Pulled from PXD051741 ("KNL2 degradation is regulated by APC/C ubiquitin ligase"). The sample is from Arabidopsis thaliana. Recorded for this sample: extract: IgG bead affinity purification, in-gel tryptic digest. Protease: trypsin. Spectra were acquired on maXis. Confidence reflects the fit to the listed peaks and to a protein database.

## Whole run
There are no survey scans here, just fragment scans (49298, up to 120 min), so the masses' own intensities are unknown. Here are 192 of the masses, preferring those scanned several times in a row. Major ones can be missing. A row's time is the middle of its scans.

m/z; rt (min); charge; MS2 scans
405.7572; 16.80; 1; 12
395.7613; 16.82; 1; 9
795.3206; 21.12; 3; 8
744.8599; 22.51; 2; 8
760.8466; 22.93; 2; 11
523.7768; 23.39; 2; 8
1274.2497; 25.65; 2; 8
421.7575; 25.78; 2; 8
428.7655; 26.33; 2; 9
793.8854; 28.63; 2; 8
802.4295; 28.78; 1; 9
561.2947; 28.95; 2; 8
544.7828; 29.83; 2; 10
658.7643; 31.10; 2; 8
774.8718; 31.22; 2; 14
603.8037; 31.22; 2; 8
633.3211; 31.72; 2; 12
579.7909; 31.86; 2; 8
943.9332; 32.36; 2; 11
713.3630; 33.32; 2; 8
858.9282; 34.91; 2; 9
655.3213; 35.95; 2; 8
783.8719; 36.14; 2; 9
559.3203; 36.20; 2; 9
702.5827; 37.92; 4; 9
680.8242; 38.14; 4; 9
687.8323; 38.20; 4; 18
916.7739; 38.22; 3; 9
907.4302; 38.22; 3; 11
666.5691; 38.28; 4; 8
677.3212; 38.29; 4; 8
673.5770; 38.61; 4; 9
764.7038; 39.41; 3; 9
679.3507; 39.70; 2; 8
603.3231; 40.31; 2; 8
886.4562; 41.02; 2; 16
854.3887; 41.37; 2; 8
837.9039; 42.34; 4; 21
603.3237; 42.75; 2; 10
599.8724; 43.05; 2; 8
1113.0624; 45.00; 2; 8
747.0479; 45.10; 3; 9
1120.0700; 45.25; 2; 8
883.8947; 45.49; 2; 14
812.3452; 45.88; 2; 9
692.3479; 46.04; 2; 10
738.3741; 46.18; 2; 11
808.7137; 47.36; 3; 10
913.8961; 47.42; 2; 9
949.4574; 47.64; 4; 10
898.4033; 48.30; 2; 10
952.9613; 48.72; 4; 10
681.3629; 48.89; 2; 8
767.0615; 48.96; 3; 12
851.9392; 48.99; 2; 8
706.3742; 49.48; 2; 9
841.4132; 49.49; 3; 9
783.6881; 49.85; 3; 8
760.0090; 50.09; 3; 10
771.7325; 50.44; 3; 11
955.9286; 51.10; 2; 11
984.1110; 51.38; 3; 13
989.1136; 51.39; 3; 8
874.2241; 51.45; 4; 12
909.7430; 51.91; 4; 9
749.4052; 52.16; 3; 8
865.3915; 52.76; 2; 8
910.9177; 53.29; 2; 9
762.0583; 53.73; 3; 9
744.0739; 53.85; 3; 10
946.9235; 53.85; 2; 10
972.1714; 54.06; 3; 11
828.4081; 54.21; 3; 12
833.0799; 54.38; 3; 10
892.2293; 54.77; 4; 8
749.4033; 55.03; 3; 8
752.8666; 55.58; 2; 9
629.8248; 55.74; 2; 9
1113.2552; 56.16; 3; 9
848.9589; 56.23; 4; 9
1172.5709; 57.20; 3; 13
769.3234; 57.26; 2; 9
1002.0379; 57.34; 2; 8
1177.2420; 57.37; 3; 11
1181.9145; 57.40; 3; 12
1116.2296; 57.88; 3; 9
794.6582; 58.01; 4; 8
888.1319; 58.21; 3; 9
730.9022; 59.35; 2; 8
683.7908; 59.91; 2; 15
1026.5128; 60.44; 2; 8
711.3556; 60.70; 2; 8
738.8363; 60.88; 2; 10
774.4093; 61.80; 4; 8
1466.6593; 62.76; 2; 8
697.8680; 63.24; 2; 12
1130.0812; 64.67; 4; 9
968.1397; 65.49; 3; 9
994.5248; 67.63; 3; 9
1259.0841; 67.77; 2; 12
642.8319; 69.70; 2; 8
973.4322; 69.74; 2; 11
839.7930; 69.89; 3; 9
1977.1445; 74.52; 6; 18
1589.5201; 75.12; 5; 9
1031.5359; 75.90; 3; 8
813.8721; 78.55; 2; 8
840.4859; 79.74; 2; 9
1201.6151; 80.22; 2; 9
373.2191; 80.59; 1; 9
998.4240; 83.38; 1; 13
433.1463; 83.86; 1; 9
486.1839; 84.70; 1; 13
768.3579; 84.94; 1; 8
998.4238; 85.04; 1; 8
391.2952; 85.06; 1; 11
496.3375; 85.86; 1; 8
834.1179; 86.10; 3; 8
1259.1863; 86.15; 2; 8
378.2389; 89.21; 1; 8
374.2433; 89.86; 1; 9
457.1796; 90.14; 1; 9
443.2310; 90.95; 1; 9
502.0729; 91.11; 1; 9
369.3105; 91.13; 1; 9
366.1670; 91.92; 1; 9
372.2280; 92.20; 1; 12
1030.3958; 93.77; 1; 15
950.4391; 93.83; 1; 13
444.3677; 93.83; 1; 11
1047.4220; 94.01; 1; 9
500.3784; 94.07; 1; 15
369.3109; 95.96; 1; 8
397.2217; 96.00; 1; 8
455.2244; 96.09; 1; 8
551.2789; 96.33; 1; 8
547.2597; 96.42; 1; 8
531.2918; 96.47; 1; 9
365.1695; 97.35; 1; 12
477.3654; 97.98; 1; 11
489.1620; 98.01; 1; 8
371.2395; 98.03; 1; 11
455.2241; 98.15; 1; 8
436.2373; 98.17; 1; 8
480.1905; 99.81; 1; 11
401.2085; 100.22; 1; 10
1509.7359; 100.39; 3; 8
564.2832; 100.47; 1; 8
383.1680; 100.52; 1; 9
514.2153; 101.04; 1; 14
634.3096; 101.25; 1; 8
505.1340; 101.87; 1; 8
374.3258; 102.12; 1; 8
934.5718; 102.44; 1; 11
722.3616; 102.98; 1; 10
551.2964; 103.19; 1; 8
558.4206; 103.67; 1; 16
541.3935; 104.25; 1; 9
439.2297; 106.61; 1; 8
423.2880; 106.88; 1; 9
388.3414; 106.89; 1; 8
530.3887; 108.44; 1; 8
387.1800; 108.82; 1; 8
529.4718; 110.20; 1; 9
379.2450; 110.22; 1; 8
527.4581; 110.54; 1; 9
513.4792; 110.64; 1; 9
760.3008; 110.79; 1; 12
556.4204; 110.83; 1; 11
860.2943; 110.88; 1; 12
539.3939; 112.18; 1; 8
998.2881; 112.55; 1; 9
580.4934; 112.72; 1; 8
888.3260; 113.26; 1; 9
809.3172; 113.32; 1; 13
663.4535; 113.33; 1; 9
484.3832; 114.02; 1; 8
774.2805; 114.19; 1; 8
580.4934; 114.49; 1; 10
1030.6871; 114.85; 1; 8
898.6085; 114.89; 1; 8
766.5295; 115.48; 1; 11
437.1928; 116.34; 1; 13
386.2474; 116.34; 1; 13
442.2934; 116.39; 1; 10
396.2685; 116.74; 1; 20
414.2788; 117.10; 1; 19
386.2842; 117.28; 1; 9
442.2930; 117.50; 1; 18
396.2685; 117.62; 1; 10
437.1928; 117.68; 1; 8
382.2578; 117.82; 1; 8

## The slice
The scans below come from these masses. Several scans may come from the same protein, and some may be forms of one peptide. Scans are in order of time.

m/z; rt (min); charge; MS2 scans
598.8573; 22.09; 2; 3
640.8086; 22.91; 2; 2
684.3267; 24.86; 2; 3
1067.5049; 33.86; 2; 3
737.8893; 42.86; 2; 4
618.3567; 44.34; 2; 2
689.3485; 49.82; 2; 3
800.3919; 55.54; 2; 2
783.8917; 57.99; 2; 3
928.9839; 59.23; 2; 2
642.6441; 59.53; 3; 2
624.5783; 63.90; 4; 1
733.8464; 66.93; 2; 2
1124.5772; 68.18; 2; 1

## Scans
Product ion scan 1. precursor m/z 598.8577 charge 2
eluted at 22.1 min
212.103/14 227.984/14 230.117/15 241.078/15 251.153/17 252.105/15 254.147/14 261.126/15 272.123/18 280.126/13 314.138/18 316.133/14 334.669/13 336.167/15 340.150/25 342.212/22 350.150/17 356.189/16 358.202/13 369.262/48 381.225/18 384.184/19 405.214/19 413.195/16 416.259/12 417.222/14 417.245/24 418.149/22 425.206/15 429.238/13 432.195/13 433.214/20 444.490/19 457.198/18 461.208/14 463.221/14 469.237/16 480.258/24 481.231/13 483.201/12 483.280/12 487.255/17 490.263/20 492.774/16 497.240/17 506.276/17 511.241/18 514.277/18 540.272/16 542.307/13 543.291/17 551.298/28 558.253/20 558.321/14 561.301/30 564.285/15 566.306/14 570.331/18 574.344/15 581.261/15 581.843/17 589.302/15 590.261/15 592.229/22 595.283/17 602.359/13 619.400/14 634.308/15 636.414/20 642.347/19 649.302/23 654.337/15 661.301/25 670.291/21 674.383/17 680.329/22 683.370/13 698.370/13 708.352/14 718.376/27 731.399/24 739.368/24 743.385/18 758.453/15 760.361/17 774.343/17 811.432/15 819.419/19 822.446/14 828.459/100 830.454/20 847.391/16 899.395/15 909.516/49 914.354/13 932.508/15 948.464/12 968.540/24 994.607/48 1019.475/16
Potential peptides:
* IVRPAVGESIR, probability 99%
Peak annotations: 828.459 = y8+, 909.516 = b9+, 369.262 = b3+, 561.301 = y5+, 731.399 = y7+, 636.414 = b6+, 642.347 = y6-H2O+, 543.291 = y5-H2O+, 487.255 = y4-NH3+, 492.774 = y9++, 811.432 = y8-NH3+, 619.400 = b6-NH3+, 358.202 = y3-NH3+, 542.307 = y10++

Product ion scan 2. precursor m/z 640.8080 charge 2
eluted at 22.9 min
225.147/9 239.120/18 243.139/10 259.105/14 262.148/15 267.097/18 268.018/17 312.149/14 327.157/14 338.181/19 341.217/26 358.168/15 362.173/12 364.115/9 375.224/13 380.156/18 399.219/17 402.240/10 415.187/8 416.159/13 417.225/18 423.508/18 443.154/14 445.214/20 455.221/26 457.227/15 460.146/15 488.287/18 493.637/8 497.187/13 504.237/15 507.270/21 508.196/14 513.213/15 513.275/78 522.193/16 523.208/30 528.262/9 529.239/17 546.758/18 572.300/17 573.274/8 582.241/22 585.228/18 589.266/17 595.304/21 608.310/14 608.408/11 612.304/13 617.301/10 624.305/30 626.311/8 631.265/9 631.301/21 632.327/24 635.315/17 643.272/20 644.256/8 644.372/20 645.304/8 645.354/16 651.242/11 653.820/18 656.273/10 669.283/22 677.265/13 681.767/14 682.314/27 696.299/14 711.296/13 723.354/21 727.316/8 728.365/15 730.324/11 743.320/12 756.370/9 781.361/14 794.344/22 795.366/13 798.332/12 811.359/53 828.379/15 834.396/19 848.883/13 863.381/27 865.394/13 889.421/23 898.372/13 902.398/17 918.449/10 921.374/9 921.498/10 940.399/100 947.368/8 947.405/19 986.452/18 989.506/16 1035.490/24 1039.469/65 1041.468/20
Potential peptides:
* QLVEESQEYR, probability 99%
Peak annotations: 940.399 = y7+, 1039.469 = y8+, 811.359 = y6+, 682.314 = y5+, 341.217 = b3+, 338.181 = y2+

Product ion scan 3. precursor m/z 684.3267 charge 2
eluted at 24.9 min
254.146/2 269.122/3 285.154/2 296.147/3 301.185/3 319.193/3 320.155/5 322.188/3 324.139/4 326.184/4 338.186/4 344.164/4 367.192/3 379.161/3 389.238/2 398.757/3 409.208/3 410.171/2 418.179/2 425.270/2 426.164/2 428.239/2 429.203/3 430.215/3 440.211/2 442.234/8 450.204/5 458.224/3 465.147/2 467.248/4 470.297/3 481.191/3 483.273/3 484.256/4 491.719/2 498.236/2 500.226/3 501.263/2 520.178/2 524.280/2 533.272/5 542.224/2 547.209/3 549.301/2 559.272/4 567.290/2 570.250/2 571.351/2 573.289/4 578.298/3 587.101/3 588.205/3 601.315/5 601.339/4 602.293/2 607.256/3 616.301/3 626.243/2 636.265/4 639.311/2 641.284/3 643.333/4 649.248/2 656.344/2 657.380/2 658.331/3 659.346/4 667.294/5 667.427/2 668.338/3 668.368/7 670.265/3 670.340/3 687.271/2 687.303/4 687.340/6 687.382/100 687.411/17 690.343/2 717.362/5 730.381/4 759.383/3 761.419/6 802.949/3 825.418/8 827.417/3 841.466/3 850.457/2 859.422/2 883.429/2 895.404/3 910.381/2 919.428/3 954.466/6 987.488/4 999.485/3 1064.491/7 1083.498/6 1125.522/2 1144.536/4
Potential peptides:
* ANVEEPM[+15.9949]VYATK, probability 90%
Peak annotations: 825.418 = y7+, 761.419 = y7-CH4SO+, 1083.498 = y9+, 954.466 = y8+, 319.193 = y3+, 301.185 = y3-H2O+, 285.154 = b3+

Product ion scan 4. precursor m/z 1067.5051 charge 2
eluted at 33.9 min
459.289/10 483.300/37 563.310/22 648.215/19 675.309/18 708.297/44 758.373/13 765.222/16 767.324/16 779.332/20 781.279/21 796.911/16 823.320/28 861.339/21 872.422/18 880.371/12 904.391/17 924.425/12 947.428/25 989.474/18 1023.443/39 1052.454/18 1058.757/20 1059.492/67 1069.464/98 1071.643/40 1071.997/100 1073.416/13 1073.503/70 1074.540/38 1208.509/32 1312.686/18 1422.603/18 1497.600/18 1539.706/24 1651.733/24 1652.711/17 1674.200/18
Potential peptides:
* IQQILDSQNASIDADM[+15.9949]NNK, probability 90%
Peak annotations: 708.297 = y6+, 1023.443 = y9+, 483.300 = b4+, 1208.509 = y11+, 823.320 = y7+, 1651.733 = y15+

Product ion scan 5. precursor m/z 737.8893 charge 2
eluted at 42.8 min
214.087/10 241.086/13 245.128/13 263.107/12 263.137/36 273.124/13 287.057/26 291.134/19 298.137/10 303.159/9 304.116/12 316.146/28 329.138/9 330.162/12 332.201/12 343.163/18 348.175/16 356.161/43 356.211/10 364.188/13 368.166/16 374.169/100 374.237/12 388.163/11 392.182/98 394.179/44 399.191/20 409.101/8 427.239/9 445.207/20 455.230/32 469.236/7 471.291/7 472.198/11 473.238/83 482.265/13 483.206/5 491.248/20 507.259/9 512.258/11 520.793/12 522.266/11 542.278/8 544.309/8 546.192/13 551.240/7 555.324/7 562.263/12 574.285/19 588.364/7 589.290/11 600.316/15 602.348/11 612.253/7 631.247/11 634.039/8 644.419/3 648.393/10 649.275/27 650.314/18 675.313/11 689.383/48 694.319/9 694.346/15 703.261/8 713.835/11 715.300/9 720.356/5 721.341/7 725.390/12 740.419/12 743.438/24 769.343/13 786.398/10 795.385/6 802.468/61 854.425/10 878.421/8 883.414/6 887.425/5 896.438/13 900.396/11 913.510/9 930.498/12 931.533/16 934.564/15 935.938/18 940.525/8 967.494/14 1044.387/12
Potential peptides:
* DLSTQQISDINLK, probability 70%
Peak annotations: 802.468 = y7+, 689.383 = y6+, 316.146 = b3+, 399.191 = b4-H2O+, 374.237 = y3+, 520.793 = y9-H2O++, 602.348 = y5+, 786.398 = b7+, 298.137 = b3-H2O+, 913.510 = y8-NH3+

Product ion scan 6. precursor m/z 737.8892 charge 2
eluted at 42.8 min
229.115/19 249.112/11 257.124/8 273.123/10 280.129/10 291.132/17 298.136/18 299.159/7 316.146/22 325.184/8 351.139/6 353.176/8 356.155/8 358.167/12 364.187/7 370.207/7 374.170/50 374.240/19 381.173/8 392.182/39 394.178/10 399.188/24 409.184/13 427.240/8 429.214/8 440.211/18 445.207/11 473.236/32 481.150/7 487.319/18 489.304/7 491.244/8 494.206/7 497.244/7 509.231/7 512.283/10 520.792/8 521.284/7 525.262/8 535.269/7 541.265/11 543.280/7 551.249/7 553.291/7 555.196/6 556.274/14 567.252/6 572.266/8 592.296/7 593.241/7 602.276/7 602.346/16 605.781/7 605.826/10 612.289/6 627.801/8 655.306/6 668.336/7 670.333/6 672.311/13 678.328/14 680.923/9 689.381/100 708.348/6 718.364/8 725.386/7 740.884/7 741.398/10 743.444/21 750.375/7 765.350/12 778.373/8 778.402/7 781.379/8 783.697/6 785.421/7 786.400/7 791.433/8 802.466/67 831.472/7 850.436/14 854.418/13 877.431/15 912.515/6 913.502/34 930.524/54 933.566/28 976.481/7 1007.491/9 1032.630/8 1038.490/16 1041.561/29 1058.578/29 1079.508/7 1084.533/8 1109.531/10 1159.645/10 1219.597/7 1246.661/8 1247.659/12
Potential peptides:
* DLSTQQISDINLK, probability 99%
Peak annotations: 689.381 = y6+, 802.466 = y7+, 930.524 = y8+, 913.502 = y8-NH3+, 1058.578 = y9+, 1041.561 = y9-NH3+, 399.188 = b4-H2O+, 316.146 = b3+, 229.115 = b2+, 374.240 = y3+, 487.319 = y4+, 298.136 = b3-H2O+, 602.346 = y5+, 1247.659 = y11+ 13C, 1159.645 = y10+, 1246.661 = y11+, 1084.533 = b10-NH3+, 520.792 = y9-H2O++, 521.284 = y9-NH3++, 370.207 = internal-QQI, 786.400 = b7+, 655.306 = b6-H2O+, 912.515 = y8-H2O+

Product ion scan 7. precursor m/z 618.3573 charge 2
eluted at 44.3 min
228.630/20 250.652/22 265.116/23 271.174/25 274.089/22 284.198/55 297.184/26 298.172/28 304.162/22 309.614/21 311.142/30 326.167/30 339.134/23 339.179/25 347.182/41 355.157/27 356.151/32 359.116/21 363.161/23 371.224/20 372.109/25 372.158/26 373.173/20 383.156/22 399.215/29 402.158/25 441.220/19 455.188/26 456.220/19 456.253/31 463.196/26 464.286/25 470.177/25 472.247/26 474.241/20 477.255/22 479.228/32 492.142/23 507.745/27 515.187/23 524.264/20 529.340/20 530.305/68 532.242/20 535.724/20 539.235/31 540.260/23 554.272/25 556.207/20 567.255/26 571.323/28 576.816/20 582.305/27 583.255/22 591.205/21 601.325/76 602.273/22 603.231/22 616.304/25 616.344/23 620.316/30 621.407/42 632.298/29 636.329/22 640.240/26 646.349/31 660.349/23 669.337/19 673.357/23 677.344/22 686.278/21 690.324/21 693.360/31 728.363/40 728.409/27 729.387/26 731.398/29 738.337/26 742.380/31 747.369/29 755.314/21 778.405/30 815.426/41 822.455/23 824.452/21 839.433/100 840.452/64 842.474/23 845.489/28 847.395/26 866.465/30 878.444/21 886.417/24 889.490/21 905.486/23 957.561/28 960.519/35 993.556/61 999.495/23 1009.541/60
Potential peptides:
* LLGLPPDIQNR, probability 90%
Peak annotations: 839.433 = y7+, 530.305 = y4+, 1009.541 = y9+, 284.198 = b3+, 742.380 = y6+

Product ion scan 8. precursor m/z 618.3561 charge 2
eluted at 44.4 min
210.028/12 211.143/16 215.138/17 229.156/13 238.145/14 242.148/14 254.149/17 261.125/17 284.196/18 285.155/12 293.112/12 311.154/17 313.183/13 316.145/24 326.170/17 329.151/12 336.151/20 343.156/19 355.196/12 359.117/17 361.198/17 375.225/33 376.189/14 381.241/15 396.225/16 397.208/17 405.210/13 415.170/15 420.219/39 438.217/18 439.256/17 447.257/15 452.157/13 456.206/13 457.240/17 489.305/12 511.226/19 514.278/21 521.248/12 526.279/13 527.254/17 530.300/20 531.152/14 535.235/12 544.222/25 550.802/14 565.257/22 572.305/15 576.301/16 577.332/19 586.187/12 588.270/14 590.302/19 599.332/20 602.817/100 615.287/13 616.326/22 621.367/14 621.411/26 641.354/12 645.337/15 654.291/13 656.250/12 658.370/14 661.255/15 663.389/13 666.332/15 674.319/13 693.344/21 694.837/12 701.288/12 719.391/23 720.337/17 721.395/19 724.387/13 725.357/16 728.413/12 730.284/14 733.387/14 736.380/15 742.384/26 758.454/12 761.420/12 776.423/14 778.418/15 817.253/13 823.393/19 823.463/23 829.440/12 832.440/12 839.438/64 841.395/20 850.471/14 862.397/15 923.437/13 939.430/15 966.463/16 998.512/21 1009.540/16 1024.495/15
Same precursor as scan 7 and at about the same time. Recurring here: scan 7's b3+, y4+, y6+, y7+ and y9+.
Potential peptides:
* LLGLPPDIQNR, probability 90%
Peak annotations: 839.438 = y7+, 420.219 = y7++, 742.384 = y6+, 530.300 = y4+, 284.196 = b3+, 725.357 = y6-NH3+, 1009.540 = y9+, 645.337 = y5+, 724.387 = y6-H2O+

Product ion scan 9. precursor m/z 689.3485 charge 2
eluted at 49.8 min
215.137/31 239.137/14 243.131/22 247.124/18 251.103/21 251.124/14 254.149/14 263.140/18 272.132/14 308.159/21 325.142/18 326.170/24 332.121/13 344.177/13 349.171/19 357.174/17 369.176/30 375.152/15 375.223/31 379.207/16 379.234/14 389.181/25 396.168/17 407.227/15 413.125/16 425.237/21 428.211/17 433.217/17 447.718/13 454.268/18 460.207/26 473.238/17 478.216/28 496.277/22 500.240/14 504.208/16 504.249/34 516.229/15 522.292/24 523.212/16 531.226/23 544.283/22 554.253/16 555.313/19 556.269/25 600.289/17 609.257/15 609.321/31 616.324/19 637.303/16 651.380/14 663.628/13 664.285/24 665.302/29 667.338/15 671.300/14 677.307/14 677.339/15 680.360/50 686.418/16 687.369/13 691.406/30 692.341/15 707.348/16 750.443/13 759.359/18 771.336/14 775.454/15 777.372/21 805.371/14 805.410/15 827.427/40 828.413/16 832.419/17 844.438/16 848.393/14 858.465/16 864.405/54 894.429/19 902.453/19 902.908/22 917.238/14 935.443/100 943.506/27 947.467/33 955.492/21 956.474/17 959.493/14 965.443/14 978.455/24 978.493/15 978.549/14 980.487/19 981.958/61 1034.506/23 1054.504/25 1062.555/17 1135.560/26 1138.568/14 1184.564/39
Potential peptides:
* EITVASIWEDSK, probability 99%
Peak annotations: 935.443 = y8+, 864.405 = y7+, 215.137 = a2+, 478.216 = y4+, 1135.560 = y10+, 460.207 = y4-H2O+, 326.170 = b3-H2O+, 664.285 = y5+, 1034.506 = y9+, 496.277 = b5-H2O+, 243.131 = b2+, 425.237 = b4-H2O+, 777.372 = y6+, 349.171 = y3+, 616.324 = y11-NH3++, 759.359 = y6-H2O+, 344.177 = b3+

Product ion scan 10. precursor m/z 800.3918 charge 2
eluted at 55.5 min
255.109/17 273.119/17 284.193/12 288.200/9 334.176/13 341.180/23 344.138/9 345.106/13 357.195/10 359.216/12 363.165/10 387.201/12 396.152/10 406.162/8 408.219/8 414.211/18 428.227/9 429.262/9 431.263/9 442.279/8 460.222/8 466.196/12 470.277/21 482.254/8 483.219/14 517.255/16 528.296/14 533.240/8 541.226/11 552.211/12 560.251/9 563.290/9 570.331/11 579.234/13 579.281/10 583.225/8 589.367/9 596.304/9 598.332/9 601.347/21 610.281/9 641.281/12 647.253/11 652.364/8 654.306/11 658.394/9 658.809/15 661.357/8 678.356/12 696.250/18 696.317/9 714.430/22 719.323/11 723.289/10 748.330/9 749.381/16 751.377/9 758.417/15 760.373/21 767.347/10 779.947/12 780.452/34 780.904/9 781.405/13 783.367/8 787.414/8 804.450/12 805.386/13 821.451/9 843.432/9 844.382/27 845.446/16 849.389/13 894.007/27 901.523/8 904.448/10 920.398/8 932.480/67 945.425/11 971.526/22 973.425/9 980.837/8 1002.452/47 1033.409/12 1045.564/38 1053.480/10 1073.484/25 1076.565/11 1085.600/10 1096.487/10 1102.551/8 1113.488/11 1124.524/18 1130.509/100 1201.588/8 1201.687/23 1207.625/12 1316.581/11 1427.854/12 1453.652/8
Potential peptides:
* LGLWGAGTSFSDFNK, probability 99%
Peak annotations: 1130.509 = y11+, 1002.452 = y9+, 844.382 = y7+, 1073.484 = y10+, 470.277 = b4+, 414.211 = internal-GLWG, 658.809 = y12++, 284.193 = b3+, 945.425 = y8+, 1316.581 = y12+, 1113.488 = y11-NH3+, 428.227 = internal-LWGA, 610.281 = y5+, 598.332 = b6+, 843.432 = b9+, 442.279 = a4+, 1453.652 = b14+, 408.219 = y3+

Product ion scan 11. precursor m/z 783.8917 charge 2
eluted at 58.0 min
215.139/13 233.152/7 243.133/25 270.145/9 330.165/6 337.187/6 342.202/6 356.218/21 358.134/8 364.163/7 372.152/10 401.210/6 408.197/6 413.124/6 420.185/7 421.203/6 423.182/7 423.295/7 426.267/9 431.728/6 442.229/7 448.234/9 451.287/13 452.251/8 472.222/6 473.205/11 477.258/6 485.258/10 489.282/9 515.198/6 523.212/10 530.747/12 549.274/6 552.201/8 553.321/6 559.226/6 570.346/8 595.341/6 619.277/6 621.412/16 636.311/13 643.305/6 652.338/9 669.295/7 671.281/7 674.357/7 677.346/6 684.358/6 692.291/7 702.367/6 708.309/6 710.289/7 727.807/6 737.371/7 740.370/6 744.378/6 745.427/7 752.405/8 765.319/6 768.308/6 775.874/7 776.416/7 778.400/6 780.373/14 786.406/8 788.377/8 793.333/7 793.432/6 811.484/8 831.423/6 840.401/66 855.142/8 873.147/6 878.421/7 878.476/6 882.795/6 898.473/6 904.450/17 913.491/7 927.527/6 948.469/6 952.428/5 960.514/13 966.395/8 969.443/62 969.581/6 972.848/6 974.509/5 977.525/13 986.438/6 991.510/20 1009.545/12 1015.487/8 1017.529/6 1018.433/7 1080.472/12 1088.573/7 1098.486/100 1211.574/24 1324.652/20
Potential peptides:
* ELLLEEGFSTWSR, probability 99%
Peak annotations: 1098.486 = y9+, 840.401 = y7+, 969.443 = y8+, 243.133 = b2+, 1211.574 = y10+, 356.218 = b3+, 1324.652 = y11+, 636.311 = y5+, 451.287 = b4-H2O+, 215.139 = a2+, 1080.472 = y9-H2O+, 485.258 = internal-LLEE, 448.234 = y3+, 619.277 = y5-NH3+, 549.274 = y4+

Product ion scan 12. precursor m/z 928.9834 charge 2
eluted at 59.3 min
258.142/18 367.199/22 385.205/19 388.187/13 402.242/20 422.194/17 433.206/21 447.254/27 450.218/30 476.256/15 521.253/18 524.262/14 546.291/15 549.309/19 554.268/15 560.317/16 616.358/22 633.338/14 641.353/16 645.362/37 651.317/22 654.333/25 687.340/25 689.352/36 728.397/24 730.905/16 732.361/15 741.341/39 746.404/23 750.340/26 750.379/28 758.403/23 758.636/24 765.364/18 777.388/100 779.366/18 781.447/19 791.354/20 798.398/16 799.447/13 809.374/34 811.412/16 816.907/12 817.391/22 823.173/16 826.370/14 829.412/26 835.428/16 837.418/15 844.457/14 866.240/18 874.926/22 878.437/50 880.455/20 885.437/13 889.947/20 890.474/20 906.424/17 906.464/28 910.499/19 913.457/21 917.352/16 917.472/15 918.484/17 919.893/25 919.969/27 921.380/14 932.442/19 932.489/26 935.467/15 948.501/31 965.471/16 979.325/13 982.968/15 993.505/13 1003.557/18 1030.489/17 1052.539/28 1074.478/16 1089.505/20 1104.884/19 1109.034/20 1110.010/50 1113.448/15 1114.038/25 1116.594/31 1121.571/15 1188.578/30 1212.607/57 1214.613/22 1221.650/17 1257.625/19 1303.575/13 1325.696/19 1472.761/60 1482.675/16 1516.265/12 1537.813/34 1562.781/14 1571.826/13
Potential peptides:
* EGVVFLTYNSLIASSEK, probability 99%
Peak annotations: 1472.761 = y13+, 1212.607 = y11+, 645.362 = b6+, 948.501 = y9+, 450.218 = y4+, 919.969 = precursor-H2O++, 654.333 = y12-H2O++, 728.397 = b7-H2O+, 746.404 = b7+, 367.199 = b4-H2O+, 385.205 = b4+, 1325.696 = y12+, 521.253 = y5+, 258.142 = a3+, 1571.826 = y14+

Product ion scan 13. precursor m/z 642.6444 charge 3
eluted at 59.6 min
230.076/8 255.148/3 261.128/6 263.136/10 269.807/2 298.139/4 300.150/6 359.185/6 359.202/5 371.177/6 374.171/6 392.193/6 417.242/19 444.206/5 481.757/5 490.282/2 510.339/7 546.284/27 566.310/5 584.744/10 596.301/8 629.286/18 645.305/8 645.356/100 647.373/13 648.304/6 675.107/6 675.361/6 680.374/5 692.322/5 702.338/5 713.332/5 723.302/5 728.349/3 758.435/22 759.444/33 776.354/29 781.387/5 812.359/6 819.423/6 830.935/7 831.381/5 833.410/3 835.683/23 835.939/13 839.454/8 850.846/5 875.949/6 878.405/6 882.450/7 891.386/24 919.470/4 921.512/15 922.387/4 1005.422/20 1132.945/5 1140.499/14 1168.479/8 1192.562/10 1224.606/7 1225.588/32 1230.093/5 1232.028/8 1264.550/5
Potential peptides:
* DREDLFDNYIVELER, probability 99%
Peak annotations: 645.356 = y5+, 776.354 = b6+, 546.284 = y4+, 891.386 = b7+, 758.435 = y6+, 1005.422 = b8+, 417.242 = y3+, 629.286 = b5+, 921.512 = y7+, 584.744 = b9++, 1168.479 = b9+, 230.076 = internal-DN, 1264.550 = b10-NH3+

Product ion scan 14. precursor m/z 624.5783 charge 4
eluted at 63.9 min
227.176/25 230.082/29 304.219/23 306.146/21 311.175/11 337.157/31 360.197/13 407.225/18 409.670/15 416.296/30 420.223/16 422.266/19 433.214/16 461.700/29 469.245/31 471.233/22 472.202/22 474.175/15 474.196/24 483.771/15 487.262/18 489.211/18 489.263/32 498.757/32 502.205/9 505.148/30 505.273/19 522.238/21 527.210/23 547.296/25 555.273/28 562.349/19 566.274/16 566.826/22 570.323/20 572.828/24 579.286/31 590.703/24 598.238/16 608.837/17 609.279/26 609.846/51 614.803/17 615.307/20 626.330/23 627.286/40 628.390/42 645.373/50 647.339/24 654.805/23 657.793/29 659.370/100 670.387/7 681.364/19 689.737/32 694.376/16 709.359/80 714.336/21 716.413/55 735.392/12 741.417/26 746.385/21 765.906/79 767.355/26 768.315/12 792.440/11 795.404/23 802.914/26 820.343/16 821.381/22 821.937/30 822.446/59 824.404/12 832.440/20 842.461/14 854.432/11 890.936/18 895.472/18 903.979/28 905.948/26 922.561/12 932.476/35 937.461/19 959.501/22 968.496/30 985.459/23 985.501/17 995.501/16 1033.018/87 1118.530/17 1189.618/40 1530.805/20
Potential peptides:
* LIGFEEYILDLEKEEEELKR, probability 99%
Peak annotations: 1033.018 = y16++, 709.359 = y11++, 765.906 = y12++, 822.446 = y13++, 1189.618 = y9+, 932.476 = y7+, 416.296 = y3+, 968.496 = y15++, 903.979 = y14++, 227.176 = b2+, 959.501 = y15-H2O++, 832.440 = precursor+++, 1530.805 = y12+, 895.472 = y14-NH3++

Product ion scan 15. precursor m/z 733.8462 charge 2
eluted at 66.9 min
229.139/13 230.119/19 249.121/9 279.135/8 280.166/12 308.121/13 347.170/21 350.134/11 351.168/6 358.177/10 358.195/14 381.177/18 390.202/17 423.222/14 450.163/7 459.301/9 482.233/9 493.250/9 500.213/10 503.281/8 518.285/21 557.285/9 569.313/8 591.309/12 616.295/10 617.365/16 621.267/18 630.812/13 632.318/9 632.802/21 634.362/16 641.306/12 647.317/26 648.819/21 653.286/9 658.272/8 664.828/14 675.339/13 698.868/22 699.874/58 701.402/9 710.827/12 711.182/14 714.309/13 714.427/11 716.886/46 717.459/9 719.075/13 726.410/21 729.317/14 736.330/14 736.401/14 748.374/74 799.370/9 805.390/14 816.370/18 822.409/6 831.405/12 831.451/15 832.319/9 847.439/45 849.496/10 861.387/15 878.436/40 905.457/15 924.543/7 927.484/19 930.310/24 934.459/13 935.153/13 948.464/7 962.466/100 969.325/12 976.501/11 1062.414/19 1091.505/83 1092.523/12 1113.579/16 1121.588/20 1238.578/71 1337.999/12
Potential peptides:
* DLFEDVTEELEK, probability 99%
Peak annotations: 962.466 = y8+, 1091.505 = y9+, 748.374 = y6+, 1238.578 = y10+, 847.439 = y7+, 647.317 = y5+, 518.285 = y4+, 390.202 = internal-LFE, 358.177 = b3-H2O+

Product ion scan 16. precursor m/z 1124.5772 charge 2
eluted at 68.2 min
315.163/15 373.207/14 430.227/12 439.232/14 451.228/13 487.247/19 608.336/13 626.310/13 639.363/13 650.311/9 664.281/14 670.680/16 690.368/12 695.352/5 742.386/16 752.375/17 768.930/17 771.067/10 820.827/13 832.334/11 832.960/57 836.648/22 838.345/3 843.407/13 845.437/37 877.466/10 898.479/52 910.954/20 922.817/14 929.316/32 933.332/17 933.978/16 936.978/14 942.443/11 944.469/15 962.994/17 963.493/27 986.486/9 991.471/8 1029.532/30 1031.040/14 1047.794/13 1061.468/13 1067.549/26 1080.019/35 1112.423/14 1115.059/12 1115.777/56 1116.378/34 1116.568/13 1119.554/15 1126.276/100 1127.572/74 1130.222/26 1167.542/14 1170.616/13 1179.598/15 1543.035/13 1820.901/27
Potential peptides:
* SLNLPNNPLDDIVDQLGGPEK, probability 90%
Peak annotations: 1820.901 = y17+, 910.954 = y17++, 487.247 = y5+, 315.163 = b3+, 373.207 = y3+, 1170.616 = y11+, 843.407 = y8+, 430.227 = y4+

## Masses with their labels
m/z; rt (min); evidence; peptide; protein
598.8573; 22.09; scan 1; IVRPAVGESIR; FGT1
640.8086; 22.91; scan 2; QLVEESQEYR; PRP40A
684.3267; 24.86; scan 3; ANVEEPM[+15.9949]VYATK; PRP40A
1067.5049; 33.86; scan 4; IQQILDSQNASIDADM[+15.9949]NNK; CHR17
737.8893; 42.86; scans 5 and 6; DLSTQQISDINLK; PRP40A
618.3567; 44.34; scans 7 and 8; LLGLPPDIQNR; FGT1
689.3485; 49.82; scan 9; EITVASIWEDSK; a variant or close relative of PRP40A
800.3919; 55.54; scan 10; LGLWGAGTSFSDFNK; FGT1
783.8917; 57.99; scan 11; ELLLEEGFSTWSR; CHR17
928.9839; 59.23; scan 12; EGVVFLTYNSLIASSEK; FGT1
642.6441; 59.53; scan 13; DREDLFDNYIVELER; PRP40A
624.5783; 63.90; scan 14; LIGFEEYILDLEKEEEELKR; PRP40A
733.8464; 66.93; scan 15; DLFEDVTEELEK; PRP40A
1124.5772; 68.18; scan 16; SLNLPNNPLDDIVDQLGGPEK; FGT1

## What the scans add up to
- Scans 1, 7, 8, 10, 12 and 16: 5 peptides of Protein FORGETTER 1 (FGT1, F4IF36). These scans cover residues 351-367, 445-459, 776-796, 1036-1046 and 1161-1171 of its 1295 residues.
- Scans 2, 3, 6, 9, 13, 14 and 15: 7 peptides of Pre-mRNA-processing protein 40A (PRP40A, B6EUA9) or of its close relatives. Scan 5 may belong here too.
- Scans 4 and 11: 2 peptides of ISWI chromatin-remodeling complex ATPase CHR17 (CHR17, F4JY24). These scans cover residues 100-118 and 840-852 of its 1069 residues.